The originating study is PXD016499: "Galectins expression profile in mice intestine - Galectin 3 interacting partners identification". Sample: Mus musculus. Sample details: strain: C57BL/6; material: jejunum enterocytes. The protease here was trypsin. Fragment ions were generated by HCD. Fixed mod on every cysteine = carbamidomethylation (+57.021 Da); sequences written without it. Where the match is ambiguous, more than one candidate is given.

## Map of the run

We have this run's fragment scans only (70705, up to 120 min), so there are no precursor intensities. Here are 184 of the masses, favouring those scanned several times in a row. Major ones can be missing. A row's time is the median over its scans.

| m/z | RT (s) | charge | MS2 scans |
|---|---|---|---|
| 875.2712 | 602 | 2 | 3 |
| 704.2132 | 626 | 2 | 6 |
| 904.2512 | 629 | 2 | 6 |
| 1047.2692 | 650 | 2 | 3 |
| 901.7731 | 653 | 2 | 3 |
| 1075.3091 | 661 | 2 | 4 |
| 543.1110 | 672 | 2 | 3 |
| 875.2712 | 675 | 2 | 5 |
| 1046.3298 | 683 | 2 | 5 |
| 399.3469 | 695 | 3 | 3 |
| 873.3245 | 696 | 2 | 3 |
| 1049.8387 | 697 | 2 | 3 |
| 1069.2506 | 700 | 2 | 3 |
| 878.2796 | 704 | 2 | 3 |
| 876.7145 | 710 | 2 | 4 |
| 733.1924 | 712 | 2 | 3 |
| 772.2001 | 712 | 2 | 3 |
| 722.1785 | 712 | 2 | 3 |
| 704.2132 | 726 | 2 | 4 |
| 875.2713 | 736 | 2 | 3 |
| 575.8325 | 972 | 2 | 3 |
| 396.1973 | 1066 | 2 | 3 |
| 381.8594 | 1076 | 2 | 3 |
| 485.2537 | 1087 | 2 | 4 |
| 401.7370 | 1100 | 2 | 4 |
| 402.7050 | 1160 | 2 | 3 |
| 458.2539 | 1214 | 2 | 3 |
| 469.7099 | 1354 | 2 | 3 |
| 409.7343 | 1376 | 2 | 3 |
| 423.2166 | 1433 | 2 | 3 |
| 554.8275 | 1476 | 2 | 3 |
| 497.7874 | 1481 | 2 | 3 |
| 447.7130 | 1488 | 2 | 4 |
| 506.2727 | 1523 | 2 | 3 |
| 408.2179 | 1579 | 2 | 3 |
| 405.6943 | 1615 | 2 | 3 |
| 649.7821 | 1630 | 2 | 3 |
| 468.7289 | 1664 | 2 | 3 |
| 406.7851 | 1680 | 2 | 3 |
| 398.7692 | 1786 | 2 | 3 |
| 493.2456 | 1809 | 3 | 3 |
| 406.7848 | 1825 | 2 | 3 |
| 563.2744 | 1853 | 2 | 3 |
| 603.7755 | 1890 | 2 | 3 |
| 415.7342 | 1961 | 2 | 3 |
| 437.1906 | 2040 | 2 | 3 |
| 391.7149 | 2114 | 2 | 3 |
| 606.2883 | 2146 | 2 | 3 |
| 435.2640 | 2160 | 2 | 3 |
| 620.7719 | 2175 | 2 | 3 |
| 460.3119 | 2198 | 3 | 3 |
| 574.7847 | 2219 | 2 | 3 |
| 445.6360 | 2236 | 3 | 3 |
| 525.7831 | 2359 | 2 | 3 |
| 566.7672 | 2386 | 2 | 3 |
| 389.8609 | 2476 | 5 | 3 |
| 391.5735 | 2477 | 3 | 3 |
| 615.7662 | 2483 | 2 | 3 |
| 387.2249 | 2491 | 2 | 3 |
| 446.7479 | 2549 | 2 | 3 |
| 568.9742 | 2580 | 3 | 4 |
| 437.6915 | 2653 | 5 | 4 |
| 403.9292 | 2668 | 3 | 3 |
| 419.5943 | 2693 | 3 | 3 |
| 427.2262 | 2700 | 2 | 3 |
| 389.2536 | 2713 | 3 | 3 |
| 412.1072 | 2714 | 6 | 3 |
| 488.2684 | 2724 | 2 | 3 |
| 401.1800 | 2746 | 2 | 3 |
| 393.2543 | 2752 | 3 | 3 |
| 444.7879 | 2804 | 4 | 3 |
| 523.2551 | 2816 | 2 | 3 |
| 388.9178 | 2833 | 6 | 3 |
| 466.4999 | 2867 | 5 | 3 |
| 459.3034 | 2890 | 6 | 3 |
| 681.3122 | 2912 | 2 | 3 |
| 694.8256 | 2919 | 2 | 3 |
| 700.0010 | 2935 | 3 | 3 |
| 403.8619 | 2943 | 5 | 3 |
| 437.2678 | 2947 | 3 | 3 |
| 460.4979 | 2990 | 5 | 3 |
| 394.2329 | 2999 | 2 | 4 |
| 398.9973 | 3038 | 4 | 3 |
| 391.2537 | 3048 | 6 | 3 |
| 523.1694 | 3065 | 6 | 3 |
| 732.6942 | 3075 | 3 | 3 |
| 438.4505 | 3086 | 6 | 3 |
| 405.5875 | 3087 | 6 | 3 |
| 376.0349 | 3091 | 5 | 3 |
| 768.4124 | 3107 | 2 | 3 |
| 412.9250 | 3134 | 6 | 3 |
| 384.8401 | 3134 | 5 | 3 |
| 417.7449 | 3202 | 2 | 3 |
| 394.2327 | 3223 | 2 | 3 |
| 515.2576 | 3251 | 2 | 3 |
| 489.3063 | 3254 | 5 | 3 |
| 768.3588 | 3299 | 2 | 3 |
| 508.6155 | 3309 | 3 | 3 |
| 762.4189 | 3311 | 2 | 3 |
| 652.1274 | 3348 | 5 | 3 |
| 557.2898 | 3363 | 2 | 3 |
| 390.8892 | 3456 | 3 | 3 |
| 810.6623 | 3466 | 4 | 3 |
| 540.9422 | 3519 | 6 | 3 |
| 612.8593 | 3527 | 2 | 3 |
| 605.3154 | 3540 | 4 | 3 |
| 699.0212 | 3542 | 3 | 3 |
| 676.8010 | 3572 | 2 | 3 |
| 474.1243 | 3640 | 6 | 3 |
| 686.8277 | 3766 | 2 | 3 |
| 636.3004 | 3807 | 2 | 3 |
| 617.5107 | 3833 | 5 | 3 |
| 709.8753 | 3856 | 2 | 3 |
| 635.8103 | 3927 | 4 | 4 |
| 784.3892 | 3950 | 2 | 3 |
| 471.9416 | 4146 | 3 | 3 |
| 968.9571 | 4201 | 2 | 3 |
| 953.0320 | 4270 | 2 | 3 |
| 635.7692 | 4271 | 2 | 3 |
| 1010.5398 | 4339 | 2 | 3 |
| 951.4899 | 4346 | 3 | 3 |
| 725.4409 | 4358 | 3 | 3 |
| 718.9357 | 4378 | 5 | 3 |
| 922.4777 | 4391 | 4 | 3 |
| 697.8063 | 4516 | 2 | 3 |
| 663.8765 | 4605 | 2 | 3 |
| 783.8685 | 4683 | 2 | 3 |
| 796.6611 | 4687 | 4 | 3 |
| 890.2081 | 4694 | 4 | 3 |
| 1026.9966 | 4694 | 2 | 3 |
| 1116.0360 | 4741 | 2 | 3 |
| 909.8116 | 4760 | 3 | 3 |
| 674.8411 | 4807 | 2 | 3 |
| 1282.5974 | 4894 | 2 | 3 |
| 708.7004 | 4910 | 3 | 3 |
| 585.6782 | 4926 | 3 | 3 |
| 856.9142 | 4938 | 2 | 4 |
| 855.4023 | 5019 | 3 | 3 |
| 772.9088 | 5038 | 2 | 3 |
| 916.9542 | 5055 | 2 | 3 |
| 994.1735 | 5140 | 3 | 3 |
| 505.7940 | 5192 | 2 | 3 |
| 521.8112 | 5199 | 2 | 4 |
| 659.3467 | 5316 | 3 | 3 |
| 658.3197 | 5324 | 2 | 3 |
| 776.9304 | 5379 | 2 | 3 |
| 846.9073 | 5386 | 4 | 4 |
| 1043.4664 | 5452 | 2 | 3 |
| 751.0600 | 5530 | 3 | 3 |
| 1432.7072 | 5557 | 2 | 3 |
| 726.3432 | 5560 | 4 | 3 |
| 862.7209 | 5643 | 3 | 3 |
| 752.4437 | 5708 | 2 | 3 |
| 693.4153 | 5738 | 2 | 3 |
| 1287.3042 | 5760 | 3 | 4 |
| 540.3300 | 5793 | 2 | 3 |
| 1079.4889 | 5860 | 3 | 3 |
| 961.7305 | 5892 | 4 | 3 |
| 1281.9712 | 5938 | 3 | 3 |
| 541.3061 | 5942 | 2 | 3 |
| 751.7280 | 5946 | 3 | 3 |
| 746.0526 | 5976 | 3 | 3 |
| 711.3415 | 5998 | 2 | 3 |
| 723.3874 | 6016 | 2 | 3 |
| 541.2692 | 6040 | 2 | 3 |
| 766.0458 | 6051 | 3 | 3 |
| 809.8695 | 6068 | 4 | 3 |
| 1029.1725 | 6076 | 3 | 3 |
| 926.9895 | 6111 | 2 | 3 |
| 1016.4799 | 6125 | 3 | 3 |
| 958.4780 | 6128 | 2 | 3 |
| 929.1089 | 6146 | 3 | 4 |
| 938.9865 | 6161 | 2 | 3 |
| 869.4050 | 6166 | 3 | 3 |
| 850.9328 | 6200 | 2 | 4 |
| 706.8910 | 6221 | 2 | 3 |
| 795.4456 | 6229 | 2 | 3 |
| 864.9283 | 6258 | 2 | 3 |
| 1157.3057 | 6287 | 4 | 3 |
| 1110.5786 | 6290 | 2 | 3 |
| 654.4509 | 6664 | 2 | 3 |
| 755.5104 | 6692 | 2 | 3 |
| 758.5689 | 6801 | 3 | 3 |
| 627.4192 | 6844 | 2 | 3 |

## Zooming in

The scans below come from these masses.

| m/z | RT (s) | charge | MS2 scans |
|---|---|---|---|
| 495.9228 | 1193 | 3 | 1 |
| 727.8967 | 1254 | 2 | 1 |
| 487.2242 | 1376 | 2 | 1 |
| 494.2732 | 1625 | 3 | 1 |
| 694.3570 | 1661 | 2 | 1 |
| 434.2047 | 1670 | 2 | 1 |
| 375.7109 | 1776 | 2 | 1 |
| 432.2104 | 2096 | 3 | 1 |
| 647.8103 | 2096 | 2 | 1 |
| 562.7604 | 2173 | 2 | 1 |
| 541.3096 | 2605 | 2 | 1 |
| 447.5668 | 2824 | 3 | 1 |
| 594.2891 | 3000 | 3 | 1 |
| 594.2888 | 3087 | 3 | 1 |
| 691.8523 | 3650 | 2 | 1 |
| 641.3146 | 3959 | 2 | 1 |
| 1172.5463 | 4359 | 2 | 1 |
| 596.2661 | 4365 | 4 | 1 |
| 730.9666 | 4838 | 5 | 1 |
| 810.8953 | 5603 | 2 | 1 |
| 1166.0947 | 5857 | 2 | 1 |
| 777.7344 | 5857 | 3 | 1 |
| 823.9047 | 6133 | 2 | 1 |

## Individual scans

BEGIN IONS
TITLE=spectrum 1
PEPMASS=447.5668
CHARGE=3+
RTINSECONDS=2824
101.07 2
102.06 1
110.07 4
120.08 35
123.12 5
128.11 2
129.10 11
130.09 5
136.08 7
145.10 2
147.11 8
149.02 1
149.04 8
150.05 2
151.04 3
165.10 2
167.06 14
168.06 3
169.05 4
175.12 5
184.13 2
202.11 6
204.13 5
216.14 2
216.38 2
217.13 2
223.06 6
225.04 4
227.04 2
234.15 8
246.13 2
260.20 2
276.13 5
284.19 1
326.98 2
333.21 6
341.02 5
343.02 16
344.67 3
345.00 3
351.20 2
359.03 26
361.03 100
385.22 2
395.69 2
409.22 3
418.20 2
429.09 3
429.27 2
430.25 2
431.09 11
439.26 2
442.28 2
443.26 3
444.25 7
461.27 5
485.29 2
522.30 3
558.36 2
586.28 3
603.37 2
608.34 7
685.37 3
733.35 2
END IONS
Interpretation: LKDDNFFQVSK (confidence 99%)
Annotation: immonium F 120.08, y1-H2O 129.10, y2 234.15, y1 147.11, y4-NH3 444.25, y5 608.34, y3 333.21, y1-NH3 130.09, y4 461.27, y4-H2O 443.26, b5 586.28, y2-H2O 216.14, b6 733.35, immonium Q 101.07

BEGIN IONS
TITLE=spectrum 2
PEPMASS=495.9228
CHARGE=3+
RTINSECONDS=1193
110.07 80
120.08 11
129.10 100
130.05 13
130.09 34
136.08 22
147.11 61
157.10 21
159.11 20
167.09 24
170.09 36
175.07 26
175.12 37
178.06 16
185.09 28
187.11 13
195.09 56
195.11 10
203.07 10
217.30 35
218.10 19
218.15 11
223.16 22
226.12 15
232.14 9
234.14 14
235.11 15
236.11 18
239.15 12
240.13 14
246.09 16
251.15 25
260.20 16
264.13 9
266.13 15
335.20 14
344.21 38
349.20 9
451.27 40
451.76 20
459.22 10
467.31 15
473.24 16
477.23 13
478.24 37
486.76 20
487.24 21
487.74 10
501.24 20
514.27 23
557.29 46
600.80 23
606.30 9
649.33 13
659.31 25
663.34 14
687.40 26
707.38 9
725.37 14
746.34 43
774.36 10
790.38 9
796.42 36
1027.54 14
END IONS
Interpretation: DSQKPQDPDKLSK (confidence 90%)
Annotation: y1-H2O 129.10, y1 147.11, y6^2 344.21, y1-NH3 130.09, a2 175.07, y6 687.40, y9^2 514.27, y2 234.14, y9 1027.54, y6-H2O^2 335.20, b2 203.07, b4 459.22

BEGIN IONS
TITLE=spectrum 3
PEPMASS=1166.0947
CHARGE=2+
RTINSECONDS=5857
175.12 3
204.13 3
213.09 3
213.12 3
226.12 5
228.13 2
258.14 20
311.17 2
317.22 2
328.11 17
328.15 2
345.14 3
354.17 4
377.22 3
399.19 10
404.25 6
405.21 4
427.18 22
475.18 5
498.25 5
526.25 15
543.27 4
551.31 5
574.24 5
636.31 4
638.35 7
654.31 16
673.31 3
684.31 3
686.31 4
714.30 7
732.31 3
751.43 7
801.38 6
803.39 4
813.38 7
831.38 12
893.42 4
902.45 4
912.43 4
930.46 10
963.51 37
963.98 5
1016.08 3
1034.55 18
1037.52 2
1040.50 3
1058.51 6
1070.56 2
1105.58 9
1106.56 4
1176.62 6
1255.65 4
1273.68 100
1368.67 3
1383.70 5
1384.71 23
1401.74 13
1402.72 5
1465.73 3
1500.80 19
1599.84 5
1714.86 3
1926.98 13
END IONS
Interpretation: SGLFPDDVVQPAAAPDLSFSLGK (confidence 99%)
Annotation: y13 1273.68, y9 963.51, y14-NH3 1384.71, internal-PDDV 427.18, b3 258.14, y15 1500.80, y10 1034.55, internal-PDD 328.11, internal-PDDVVQ 654.31, internal-PDDVV 526.25, y19 1926.98, y14 1401.74, b8 831.38, b9 930.46, y11 1105.58, y7 751.43, b8-H2O 813.38, b7-H2O 714.30, y6 638.35, b10 1058.51, y12 1176.62, y4 404.25, y19^2 963.98, y14-H2O 1383.70, internal-QP 226.12, y5 551.31, y16 1599.84, internal-FPDD 475.18, b9-H2O 912.43, y13-H2O 1255.65, b4 405.21, a8 803.39, b10-H2O 1040.50, b14 1368.67, y2 204.13, y17 1714.86, b7 732.31, a4 377.22, internal-PD 213.09, b15 1465.73, y20^2 1037.52, internal-VQ 228.13, internal-PAAA 311.17, y3 317.22

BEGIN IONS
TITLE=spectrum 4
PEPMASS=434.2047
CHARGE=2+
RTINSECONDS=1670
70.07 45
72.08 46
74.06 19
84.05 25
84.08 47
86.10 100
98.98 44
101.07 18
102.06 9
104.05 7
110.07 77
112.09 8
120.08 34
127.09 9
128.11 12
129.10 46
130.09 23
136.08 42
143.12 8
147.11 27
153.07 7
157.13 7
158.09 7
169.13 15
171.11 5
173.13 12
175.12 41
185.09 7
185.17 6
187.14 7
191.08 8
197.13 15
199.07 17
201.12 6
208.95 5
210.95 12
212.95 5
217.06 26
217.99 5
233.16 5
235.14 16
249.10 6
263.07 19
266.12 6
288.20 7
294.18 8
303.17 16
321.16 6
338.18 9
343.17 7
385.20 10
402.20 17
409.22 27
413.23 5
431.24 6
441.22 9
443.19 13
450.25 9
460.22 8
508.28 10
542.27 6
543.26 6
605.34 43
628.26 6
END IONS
Interpretation: M[Oxidation]DPVAYR (confidence 99%)
Annotation: immonium V 72.08, immonium P 70.07, y5 605.34, immonium Y 136.08, y1 175.12, y3 409.22, b2 263.07, b2-CH4SO 199.07, prec-CH4SO^2 402.20, y5^2 303.17, y4 508.28, y2 338.18, immonium R-NH3 112.09, y1-NH3 158.09, immonium M 104.05, y2-NH3 321.16

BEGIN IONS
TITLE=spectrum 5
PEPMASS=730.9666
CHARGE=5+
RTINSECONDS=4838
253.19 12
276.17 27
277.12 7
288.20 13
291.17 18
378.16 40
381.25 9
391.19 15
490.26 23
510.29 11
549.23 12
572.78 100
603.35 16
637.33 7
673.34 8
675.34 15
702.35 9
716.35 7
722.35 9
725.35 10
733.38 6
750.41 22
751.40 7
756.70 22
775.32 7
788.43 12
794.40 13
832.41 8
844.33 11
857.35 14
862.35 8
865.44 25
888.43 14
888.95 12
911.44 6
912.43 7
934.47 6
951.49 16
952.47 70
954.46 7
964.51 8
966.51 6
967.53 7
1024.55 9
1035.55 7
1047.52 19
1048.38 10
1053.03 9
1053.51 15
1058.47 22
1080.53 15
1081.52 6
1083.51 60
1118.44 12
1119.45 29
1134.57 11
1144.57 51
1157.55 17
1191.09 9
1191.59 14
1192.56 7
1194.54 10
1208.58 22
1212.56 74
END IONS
Interpretation: YPSSNPESPVVILYSEIGHEEFSNIHHQLISK (confidence 90%)
Annotation: y19^3 756.70, b10 1058.47, b11 1157.55, y15^2 888.43, y20^2+i 1191.59, y20^3 794.40, b5 549.23, y19^2 1134.57, b8-H2O 844.33, y18^2 1053.03, y18^3 702.35, y20^2 1191.09, b8 862.35, y17^3 673.34, b7 775.32
Probable co-eluting peptide: TFEMSDFIVDTR, charge 2, m/z 730.84; its peaks: y2 276.17, b3 378.16, y3 391.19, y4 490.26, y5 603.35, y6 750.41, y7 865.44, y8 952.47, y9 1083.51, y10 1212.56

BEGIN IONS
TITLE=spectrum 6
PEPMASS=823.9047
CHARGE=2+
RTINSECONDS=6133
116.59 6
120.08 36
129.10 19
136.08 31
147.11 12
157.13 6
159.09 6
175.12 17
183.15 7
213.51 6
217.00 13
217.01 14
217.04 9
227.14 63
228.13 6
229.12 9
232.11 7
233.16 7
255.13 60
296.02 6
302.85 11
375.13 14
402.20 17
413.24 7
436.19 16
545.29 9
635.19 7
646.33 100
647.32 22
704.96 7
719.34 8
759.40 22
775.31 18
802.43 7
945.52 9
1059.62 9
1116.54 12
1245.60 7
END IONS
Interpretation: [Delta:H(2)C(2)]-DLFEDELIPLCEK (confidence 85%); alternatively other (confidence 15%)
Annotation: y5 646.33, a2 227.14, b2 255.13, immonium F 120.08, y6 759.40, y1-H2O 129.10, b6 775.31, b3 402.20, y3 436.19, y9 1116.54, y1 147.11, y10 1245.60

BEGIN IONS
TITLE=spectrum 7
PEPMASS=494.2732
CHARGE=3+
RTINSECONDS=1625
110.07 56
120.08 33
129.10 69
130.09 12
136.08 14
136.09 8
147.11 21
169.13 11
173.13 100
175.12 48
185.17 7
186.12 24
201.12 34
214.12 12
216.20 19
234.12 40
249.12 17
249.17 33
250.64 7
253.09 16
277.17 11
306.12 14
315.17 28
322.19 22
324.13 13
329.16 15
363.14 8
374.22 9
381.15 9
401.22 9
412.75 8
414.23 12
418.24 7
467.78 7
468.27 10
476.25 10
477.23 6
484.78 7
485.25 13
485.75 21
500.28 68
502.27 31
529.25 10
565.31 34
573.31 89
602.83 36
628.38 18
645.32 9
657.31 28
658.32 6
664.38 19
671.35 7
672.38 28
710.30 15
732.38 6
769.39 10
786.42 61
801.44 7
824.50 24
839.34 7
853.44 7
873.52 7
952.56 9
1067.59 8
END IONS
Interpretation: [Delta:H(2)C(2)]-IHHDQPVKPLDR (confidence 70%); alternatively other (confidence 30%)
Annotation: y4 500.28, immonium H 110.07, y1 175.12, y10^2 602.83, a2 249.17, b5 657.31, y7 824.50, y5 628.38, b5^2 329.16, b3 414.23, b2 277.17, b4 529.25, y8-NH3^2 468.27, y8 952.56, internal-HDQ 381.15, y7^2 412.75, y9 1067.59, y8-H2O^2 467.78, y11^2 671.35, b7 853.44, y4^2 250.64

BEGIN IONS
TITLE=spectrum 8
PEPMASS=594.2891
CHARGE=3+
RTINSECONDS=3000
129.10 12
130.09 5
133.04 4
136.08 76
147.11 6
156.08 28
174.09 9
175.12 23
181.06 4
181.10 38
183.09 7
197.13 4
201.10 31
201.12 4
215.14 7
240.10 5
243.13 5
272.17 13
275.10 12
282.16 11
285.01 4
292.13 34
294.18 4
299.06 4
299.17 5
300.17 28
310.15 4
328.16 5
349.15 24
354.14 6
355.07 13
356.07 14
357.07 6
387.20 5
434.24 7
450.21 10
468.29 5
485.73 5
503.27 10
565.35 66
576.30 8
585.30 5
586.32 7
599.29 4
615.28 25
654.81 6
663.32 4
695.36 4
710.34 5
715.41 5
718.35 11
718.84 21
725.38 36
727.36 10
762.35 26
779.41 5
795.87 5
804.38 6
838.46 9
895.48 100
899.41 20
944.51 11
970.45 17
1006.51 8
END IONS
Interpretation: [Acetyl]-WVQQNIAHFGGNPDR (confidence 85%); alternatively other (confidence 15%)
Annotation: a1 201.10, a2 300.17, y7 762.35, y6 615.28, y1 175.12, y13-NH3^2 718.84, y8 899.41, y9 970.45, y13-H2O^2 718.35, y13^2 727.36, y8^2 450.21, y12-NH3^2 654.81, y9^2 485.73, y3 387.20, internal-NIA 299.17, b2 328.16, b2-H2O 310.15, y11^2 599.29, y12^2 663.32

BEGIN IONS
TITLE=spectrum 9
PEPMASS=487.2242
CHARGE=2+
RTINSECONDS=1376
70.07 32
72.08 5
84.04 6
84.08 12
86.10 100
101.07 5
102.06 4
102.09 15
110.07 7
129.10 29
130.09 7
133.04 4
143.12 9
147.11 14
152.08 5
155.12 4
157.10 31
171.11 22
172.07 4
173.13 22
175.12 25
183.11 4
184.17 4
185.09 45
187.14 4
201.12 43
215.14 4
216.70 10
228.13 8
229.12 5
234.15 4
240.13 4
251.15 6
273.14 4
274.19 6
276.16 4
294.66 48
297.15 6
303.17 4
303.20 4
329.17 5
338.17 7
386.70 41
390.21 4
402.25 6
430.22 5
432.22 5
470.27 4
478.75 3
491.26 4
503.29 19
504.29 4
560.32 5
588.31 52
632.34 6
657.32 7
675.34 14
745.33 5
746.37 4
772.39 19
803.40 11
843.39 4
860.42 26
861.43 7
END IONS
Interpretation: DLCDHVSK (confidence 95%)
Annotation: immonium L/I 86.10, a2 201.12, y1-H2O 129.10, y1 147.11, immonium K-NH3 84.08, y1-NH3 130.09, immonium H 110.07, immonium V 72.08, b2 229.12, y6 745.33, immonium C(cam) 133.04, y2 234.15, y4 470.27

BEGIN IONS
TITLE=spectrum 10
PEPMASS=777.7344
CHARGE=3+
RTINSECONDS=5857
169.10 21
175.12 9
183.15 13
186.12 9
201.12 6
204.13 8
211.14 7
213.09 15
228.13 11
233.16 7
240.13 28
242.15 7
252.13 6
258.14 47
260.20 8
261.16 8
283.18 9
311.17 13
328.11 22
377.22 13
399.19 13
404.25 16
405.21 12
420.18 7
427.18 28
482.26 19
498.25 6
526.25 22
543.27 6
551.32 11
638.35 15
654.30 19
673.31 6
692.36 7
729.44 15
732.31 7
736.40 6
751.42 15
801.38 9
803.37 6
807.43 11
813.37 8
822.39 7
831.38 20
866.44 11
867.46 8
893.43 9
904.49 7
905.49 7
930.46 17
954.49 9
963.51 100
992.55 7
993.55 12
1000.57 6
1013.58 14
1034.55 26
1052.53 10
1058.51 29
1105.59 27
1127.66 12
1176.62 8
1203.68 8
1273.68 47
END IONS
Same neutral mass as scan 3, in a different charge state and at about the same time. Shared peaks include scan 3's y5, y6, y7, y9, y10, y11, y12 and y13.
Interpretation: SGLFPDDVVQPAAAPDLSFSLGK (confidence 99%)
Annotation: y9 963.51, y13 1273.68, b3 258.14, b10 1058.51, internal-PDDV 427.18, b3-H2O 240.13, y11 1105.59, y10 1034.55, internal-PDDVV 526.25, internal-PDD 328.11, internal-PA 169.10, b8 831.38, internal-PDDVVQ 654.30, y9^2 482.26, b9 930.46, y4 404.25, internal-PD 213.09, y7 751.42, y6 638.35, a4 377.22, y6-NH3^2 311.17, b4 405.21, internal-VQ 228.13, y5 551.32, y2-H2O 186.12, y2 204.13, y12 1176.62, internal-LF 261.16, b8-H2O 813.37, b7 732.31, y14-H2O^2 692.36, internal-LF-CO 233.16, internal-LS 201.12

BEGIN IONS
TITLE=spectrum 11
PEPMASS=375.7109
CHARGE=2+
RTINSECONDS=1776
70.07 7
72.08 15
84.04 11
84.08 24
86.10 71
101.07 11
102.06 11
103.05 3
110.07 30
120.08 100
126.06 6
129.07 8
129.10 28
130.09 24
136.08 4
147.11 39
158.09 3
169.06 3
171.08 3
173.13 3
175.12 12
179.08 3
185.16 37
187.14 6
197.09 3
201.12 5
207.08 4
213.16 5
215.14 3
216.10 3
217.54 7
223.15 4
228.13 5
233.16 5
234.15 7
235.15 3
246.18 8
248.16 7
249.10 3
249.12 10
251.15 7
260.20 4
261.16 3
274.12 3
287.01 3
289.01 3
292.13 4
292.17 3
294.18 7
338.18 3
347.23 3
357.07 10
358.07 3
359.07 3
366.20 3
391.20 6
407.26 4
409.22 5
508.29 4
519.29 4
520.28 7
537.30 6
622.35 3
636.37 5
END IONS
Interpretation: AGSQLFK (confidence 80%); alternatively other (confidence 20%)
Annotation: immonium F 120.08, immonium L/I 86.10, y1 147.11, y1-H2O 129.10, immonium K-NH3 84.08, y1-NH3 130.09, immonium Q-NH3 84.04, a2 101.07, b2 129.07, y2 294.18, internal-LF-CO 233.16, y3 407.26, internal-LF 261.16, b3 216.10, y5 622.35

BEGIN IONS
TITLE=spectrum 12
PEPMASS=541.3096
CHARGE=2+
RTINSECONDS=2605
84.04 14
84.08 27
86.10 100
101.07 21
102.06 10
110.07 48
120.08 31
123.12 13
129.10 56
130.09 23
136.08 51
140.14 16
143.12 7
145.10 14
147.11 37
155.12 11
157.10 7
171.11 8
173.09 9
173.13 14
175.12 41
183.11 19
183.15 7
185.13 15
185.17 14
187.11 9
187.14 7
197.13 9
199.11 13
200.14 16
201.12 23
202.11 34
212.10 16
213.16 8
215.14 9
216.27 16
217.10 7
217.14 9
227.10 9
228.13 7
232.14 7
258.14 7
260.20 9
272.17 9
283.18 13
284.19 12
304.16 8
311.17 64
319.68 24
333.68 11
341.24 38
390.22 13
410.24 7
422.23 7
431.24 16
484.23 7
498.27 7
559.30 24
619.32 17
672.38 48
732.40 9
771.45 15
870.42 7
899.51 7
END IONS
Interpretation: [Delta:H(2)C(2)]-VGQVIQAQGR (confidence 85%); alternatively other (confidence 15%)
Annotation: immonium L/I 86.10, b3 311.17, y6 672.38, y1 175.12, y5 559.30, immonium Q 101.07, b2 183.11, y4 431.24, y7 771.45, immonium Q-NH3 84.04, a3 283.18, a2 155.12, b4 410.24, y8 899.51, y2 232.14

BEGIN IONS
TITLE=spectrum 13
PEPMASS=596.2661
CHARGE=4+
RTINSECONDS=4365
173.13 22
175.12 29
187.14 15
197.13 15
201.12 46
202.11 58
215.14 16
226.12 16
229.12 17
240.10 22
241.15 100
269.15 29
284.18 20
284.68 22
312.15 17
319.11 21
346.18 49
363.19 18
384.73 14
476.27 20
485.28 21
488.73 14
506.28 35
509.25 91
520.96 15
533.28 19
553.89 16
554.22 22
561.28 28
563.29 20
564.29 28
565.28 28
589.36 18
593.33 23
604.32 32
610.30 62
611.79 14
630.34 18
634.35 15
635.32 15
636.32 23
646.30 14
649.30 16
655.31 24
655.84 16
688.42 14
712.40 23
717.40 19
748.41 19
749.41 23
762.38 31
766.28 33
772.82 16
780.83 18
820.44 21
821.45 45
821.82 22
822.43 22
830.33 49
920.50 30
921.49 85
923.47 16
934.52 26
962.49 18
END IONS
Interpretation: KPGMFFNPEESELDLTYGNR plus a calcium ion in place of two protons (+37.947 Da), site not determined (confidence 40%); alternatively other (confidence 60%)
Annotation: y4 509.25, y5 610.30, y3 346.18, b14^2 830.33, y1 175.12, b5 561.28, b14-NH3^2 821.82, y13^2 780.83, b13^2 772.82

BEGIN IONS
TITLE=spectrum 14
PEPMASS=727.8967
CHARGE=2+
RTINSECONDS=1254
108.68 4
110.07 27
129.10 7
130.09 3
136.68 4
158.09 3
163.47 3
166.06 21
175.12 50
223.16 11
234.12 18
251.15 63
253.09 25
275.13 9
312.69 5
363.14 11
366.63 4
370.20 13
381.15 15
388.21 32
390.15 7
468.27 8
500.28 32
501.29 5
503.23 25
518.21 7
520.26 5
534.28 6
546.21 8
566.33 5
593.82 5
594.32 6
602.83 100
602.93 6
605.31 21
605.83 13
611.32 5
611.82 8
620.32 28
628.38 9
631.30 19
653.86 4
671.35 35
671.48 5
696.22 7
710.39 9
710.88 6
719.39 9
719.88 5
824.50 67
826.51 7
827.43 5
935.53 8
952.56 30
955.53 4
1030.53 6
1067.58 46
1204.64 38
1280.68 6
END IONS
Interpretation: IHHDQPVKPLDR (confidence 99%)
Annotation: y10^2 602.83, y7 824.50, b2 251.15, y1 175.12, y9 1067.58, y10 1204.64, y11^2 671.35, b3 388.21, y4 500.28, y8 952.56, immonium H 110.07, internal-HD 253.09, b4 503.23, b5 631.30, internal-HDQ 381.15, b3-H2O 370.20, a2 223.16, internal-HH 275.13, prec-NH3^2 719.39, y5 628.38, y8-NH3^2 468.27, y8-NH3 935.53, internal-HHDQ 518.21, internal-HHD 390.15, y10-H2O^2+i 594.32, b11 1280.68, y10-H2O^2 593.82, y1-NH3 158.09

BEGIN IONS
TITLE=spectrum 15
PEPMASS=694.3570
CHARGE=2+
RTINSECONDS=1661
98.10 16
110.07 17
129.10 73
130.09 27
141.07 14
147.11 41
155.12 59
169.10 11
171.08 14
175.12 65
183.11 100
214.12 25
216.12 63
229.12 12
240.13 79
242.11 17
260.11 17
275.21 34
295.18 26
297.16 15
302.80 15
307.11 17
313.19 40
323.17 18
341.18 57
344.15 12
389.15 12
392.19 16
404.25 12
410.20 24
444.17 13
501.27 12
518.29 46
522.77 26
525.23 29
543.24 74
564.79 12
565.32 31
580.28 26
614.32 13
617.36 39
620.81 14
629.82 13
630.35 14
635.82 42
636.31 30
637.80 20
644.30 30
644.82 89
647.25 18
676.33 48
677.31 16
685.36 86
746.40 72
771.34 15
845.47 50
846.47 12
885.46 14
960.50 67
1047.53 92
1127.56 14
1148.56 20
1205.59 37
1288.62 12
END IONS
Interpretation: VNVDGRETREGR (confidence 55%); alternatively other (confidence 45%)
Annotation: y11^2 644.82, prec-H2O^2 685.36, y8 960.50, y1 175.12, y11-H2O^2 635.82, b3 313.19, y11-NH3^2 636.31, b3-H2O 295.18, b2 214.12, b4-H2O 410.20, y7-H2O 885.46, y11 1288.62

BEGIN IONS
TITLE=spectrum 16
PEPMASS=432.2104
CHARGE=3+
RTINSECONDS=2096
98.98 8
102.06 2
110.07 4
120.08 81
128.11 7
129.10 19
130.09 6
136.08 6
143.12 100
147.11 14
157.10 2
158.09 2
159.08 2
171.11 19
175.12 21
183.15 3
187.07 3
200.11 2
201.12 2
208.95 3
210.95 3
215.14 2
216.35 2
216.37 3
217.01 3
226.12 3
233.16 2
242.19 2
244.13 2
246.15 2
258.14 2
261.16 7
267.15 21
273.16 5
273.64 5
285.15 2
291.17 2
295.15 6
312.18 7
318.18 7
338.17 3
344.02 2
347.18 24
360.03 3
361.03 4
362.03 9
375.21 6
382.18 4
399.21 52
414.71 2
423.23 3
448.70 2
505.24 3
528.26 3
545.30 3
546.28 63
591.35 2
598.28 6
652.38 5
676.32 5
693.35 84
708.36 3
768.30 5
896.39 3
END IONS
Interpretation: VGELKDDDFEK (confidence 99%)
Annotation: immonium F 120.08, a2 129.10, y1 147.11, y10^2 598.28, y1-NH3 130.09, y6 768.30, y8^2 505.24, y7 896.39, y3 423.23, immonium E 102.06, y7^2 448.70, a3 258.14, b2 157.10

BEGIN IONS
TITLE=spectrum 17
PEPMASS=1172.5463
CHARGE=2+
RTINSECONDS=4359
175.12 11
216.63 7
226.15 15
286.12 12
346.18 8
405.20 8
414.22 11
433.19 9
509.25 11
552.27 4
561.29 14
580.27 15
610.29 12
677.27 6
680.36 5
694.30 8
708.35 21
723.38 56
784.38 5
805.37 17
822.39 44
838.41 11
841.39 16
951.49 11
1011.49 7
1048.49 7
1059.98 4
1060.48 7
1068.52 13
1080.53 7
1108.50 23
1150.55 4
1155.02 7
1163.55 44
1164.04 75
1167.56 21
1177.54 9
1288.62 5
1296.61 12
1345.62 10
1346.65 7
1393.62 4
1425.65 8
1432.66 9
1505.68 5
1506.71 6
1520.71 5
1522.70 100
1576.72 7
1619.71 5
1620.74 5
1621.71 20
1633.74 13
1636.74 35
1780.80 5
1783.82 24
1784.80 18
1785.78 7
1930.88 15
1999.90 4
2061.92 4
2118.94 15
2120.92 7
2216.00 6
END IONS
Interpretation: KPGMFFNPEESELDLTYGNR (confidence 99%)
Annotation: y13 1522.70, prec-NH3^2 1164.04, y6 723.38, b7 822.39, prec-H2O^2 1163.55, y14 1636.74, y15 1783.82, y19^2 1108.50, y10 1167.56, b6 708.35, b14 1621.71, b7-NH3 805.37, b2 226.15, y18 2118.94, y16 1930.88, b5 561.29, y11 1296.61, y5 610.29, internal-PGM 286.12, y7 838.41, y8 951.49, y1 175.12, b4 414.22, y4 509.25, internal-PGMF 433.19, b10 1177.54, internal-PGMFFN 694.30, y3 346.18, y12 1425.65, y18^2+i 1060.48, b9 1048.49, y9 1080.53, y19 2216.00, y13-NH3 1505.68, y14-NH3 1619.71, a6 680.36, y17 2061.92, y18^2 1059.98, y10-NH3 1150.55

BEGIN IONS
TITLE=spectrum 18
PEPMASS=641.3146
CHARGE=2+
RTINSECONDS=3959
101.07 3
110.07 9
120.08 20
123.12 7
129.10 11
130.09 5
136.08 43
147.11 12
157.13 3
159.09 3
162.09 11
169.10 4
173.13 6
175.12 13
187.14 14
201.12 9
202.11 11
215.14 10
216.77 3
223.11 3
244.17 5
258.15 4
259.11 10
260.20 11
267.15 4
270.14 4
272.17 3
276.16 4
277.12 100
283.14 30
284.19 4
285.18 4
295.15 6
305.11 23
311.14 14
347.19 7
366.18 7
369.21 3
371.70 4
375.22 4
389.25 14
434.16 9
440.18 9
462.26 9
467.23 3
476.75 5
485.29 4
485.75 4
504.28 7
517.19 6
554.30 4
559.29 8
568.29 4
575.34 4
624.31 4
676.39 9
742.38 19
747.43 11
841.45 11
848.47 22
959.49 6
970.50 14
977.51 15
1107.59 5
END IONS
Interpretation: [Delta:H(2)C(2)]-DYETATLSDIK (confidence 80%); alternatively other (confidence 20%)
Annotation: a2 277.12, immonium Y 136.08, b2 305.11, y8 848.47, y9 977.51, internal-TL-CO 187.14, y1 147.11, y1-H2O 129.10, y2 260.20, y7 747.43, internal-TL 215.14, y6 676.39, b3 434.16, y4 462.26, internal-LS 201.12, b4-H2O 517.19, internal-LS-CO 173.13, y1-NH3 130.09, y5 575.34, y3 375.22

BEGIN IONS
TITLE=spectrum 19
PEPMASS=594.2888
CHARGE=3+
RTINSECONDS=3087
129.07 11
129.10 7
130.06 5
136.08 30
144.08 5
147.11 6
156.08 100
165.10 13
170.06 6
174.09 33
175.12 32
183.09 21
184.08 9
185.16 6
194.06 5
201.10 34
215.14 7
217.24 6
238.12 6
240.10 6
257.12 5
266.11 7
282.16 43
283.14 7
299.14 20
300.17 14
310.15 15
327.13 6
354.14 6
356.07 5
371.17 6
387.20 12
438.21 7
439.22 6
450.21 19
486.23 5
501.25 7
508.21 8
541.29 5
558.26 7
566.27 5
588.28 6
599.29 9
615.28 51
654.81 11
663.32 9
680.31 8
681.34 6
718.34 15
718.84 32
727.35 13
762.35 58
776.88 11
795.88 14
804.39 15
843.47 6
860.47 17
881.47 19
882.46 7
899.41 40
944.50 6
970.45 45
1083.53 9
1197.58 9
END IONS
The same precursor as scan 8. Shared peaks include scan 8's y6, y7, y8, y8^2, y9, y11^2, y12^2 and y13^2.
Interpretation: [Acetyl]-WVQQNIAHFGGNPDR (confidence 80%); alternatively other (confidence 20%)
Annotation: y7 762.35, y6 615.28, y9 970.45, y8 899.41, a1 201.10, y1 175.12, y13-NH3^2 718.84, y6-H2O^2 299.14, y8^2 450.21, y13-H2O^2 718.34, b2-H2O 310.15, a2 300.17, y13^2 727.35, y3 387.20, y14^2 776.88, y12-NH3^2 654.81, y12^2 663.32, y10 1083.53, y11 1197.58, y11^2 599.29, b5-H2O 680.31, y5 558.26, y4 501.25, b3-H2O 438.21, internal-NPD 327.13, internal-QQN 371.17, prec-H2O^3 588.28, b4-H2O 566.27, internal-QQ 257.12

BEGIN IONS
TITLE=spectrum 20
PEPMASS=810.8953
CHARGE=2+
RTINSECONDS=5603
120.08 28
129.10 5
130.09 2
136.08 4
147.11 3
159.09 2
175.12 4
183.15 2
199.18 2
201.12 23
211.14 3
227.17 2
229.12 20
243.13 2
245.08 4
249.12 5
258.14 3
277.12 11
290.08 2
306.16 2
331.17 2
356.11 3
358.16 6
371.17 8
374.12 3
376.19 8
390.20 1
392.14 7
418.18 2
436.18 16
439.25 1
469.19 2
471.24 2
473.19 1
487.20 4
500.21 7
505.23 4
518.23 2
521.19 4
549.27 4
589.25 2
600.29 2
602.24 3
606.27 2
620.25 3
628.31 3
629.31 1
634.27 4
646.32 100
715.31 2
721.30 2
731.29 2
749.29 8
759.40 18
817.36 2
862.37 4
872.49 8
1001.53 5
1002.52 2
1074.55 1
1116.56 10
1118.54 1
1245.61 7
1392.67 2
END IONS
Against scan 6, the neutral mass is about 26.02 Da lighter. Shared peaks include scan 6's y1, y3, y5, y6, y9 and y10. Moved by the same mass: that scan's b2 to 229.12, b3 to 376.19, b6 to 749.29.
Interpretation: DLFEDELIPLCEK (confidence 99%)
Annotation: y5 646.32, immonium F 120.08, a2 201.12, b2 229.12, y6 759.40, y3 436.18, internal-FE 277.12, y9 1116.56, b3 376.19, internal-PLC 371.17, y7 872.49, b6 749.29, internal-PLCE 500.21, y10 1245.61, internal-FED 392.14, internal-DEL 358.16, y8 1001.53, internal-FE-CO 249.12, y1-H2O 129.10, b4 505.23, b7 862.37, internal-EDEL 487.20, internal-FEDE 521.19, internal-ED 245.08, y4 549.27, y5-H2O 628.31, y1 147.11, b5-H2O 602.24, y2-H2O 258.14, internal-EDE-H2O 356.11, b5 620.25, internal-IP 211.14, internal-EDE 374.12, internal-IP-CO 183.15, internal-CE 290.08, internal-LI 227.17, y11 1392.67, internal-DELI 471.24, internal-EL 243.13, y1-NH3 130.09, b6-H2O 731.29, internal-LI-CO 199.18, a6 721.30, internal-LFE 390.20

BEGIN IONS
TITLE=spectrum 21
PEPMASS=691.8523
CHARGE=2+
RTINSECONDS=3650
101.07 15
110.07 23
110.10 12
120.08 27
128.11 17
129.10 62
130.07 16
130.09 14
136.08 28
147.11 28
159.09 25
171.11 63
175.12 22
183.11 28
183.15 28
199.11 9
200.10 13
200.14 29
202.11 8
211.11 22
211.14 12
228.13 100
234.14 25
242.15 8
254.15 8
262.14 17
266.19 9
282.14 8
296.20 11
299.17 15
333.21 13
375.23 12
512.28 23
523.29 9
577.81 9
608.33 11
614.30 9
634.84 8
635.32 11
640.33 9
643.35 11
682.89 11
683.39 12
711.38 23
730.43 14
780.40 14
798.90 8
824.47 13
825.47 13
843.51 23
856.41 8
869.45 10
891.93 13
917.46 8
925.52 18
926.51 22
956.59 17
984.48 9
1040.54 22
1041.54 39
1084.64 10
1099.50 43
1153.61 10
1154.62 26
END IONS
Compared with scan 1, this peptide measures about 42.01 Da heavier. Recurring here: scan 1's y1, y2, y3 and y5.
Interpretation: [Acetyl]-LKDDNFFQVSK (confidence 90%)
Annotation: y1-H2O 129.10, y9 1099.50, y1 147.11, immonium F 120.08, y2 234.14, a1 128.11, immonium Q 101.07, y1-NH3 130.09, y3 333.21, y5 608.33, y7 869.45, y10^2 614.30, b2-H2O 266.19, y8 984.48

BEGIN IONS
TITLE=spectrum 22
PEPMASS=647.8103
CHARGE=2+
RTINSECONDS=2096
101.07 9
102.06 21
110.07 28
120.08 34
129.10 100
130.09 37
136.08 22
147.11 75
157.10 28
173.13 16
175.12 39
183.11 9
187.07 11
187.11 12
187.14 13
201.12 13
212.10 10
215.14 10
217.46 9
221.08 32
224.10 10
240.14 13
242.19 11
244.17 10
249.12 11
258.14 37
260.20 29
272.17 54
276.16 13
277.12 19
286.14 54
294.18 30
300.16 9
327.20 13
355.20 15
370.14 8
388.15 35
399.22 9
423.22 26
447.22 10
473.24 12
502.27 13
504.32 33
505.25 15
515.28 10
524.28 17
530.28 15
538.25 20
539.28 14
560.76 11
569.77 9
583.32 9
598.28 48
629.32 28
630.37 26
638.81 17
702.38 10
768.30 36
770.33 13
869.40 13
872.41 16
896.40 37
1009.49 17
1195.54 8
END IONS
The same neutral mass as scan 16, in a different charge state and at about the same time. Shared peaks include that scan's b2, y1, y3, y6, y7, y8^2 and y10^2.
Interpretation: VGELKDDDFEK (confidence 99%)
Annotation: a2 129.10, y1 147.11, b3 286.14, y10^2 598.28, y7 896.40, y1-NH3 130.09, a3 258.14, y6 768.30, immonium F 120.08, b2 157.10, y3 423.22, immonium E 102.06, y4 538.25, internal-FE 277.12, prec-H2O^2 638.81, y8 1009.49, b8 872.41, y8^2 505.25, y2 276.16, internal-GE 187.07, internal-LK 242.19, internal-FE-CO 249.12, y9-H2O^2 560.76, b4 399.22, y9^2 569.77, y10 1195.54

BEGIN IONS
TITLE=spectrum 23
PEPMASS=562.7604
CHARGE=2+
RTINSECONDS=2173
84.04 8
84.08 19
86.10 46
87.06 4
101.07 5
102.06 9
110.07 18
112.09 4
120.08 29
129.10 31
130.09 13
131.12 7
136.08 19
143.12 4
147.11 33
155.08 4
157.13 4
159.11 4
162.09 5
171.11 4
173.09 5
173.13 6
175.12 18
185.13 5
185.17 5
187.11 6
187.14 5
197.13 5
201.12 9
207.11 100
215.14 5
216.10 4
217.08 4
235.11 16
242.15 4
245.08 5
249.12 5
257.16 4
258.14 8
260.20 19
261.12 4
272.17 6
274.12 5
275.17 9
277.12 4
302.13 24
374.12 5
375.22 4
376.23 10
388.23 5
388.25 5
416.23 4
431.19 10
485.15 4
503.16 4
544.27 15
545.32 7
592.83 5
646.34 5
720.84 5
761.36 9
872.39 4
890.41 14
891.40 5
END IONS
Interpretation: SFEDEEIQK (confidence 99%)
Annotation: a2 207.11, immonium L/I 86.10, y1 147.11, y1-H2O 129.10, immonium F 120.08, immonium K-NH3 84.08, b2 235.11, y7 890.41, y1-NH3 130.09, y2 275.17, y6 761.36, immonium E 102.06, immonium E-H2O 84.04, y2-NH3 258.14, immonium Q 101.07, y3 388.25, internal-EDE 374.12, y5 646.34, internal-ED 245.08, internal-FE-CO 249.12, internal-IQ 242.15, internal-EDEE 503.16, internal-FE 277.12, y2-H2O 257.16, y7-H2O 872.39, internal-ED-CO 217.08

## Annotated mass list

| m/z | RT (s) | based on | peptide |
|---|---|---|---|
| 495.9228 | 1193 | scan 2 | DSQKPQDPDKLSK |
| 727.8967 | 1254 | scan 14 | IHHDQPVKPLDR |
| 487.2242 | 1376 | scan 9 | DLCDHVSK |
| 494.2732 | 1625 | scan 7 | [Delta:H(2)C(2)]-IHHDQPVKPLDR (uncertain) |
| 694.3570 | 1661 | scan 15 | VNVDGRETREGR (uncertain) |
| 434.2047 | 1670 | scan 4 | M[Oxidation]DPVAYR |
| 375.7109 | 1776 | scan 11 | AGSQLFK (uncertain) |
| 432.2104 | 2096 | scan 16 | VGELKDDDFEK |
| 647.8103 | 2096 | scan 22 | VGELKDDDFEK |
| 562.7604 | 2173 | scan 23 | SFEDEEIQK |
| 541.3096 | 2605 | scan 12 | [Delta:H(2)C(2)]-VGQVIQAQGR |
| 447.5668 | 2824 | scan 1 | LKDDNFFQVSK |
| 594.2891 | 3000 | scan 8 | [Acetyl]-WVQQNIAHFGGNPDR |
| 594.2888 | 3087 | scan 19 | [Acetyl]-WVQQNIAHFGGNPDR (uncertain) |
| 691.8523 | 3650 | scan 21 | [Acetyl]-LKDDNFFQVSK |
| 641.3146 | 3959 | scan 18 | [Delta:H(2)C(2)]-DYETATLSDIK (uncertain) |
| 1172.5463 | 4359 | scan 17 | KPGMFFNPEESELDLTYGNR |
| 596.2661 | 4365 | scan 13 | KPGMFFNPEESELDLTYGNR and a calcium ion in place of two protons (+37.947 Da), position not fixed by the fragments (only a guess) |
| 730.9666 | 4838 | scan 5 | YPSSNPESPVVILYSEIGHEEFSNIHHQLISK |
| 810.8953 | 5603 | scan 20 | DLFEDELIPLCEK |
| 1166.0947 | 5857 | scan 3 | SGLFPDDVVQPAAAPDLSFSLGK |
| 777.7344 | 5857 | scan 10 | SGLFPDDVVQPAAAPDLSFSLGK |
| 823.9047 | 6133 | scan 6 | [Delta:H(2)C(2)]-DLFEDELIPLCEK |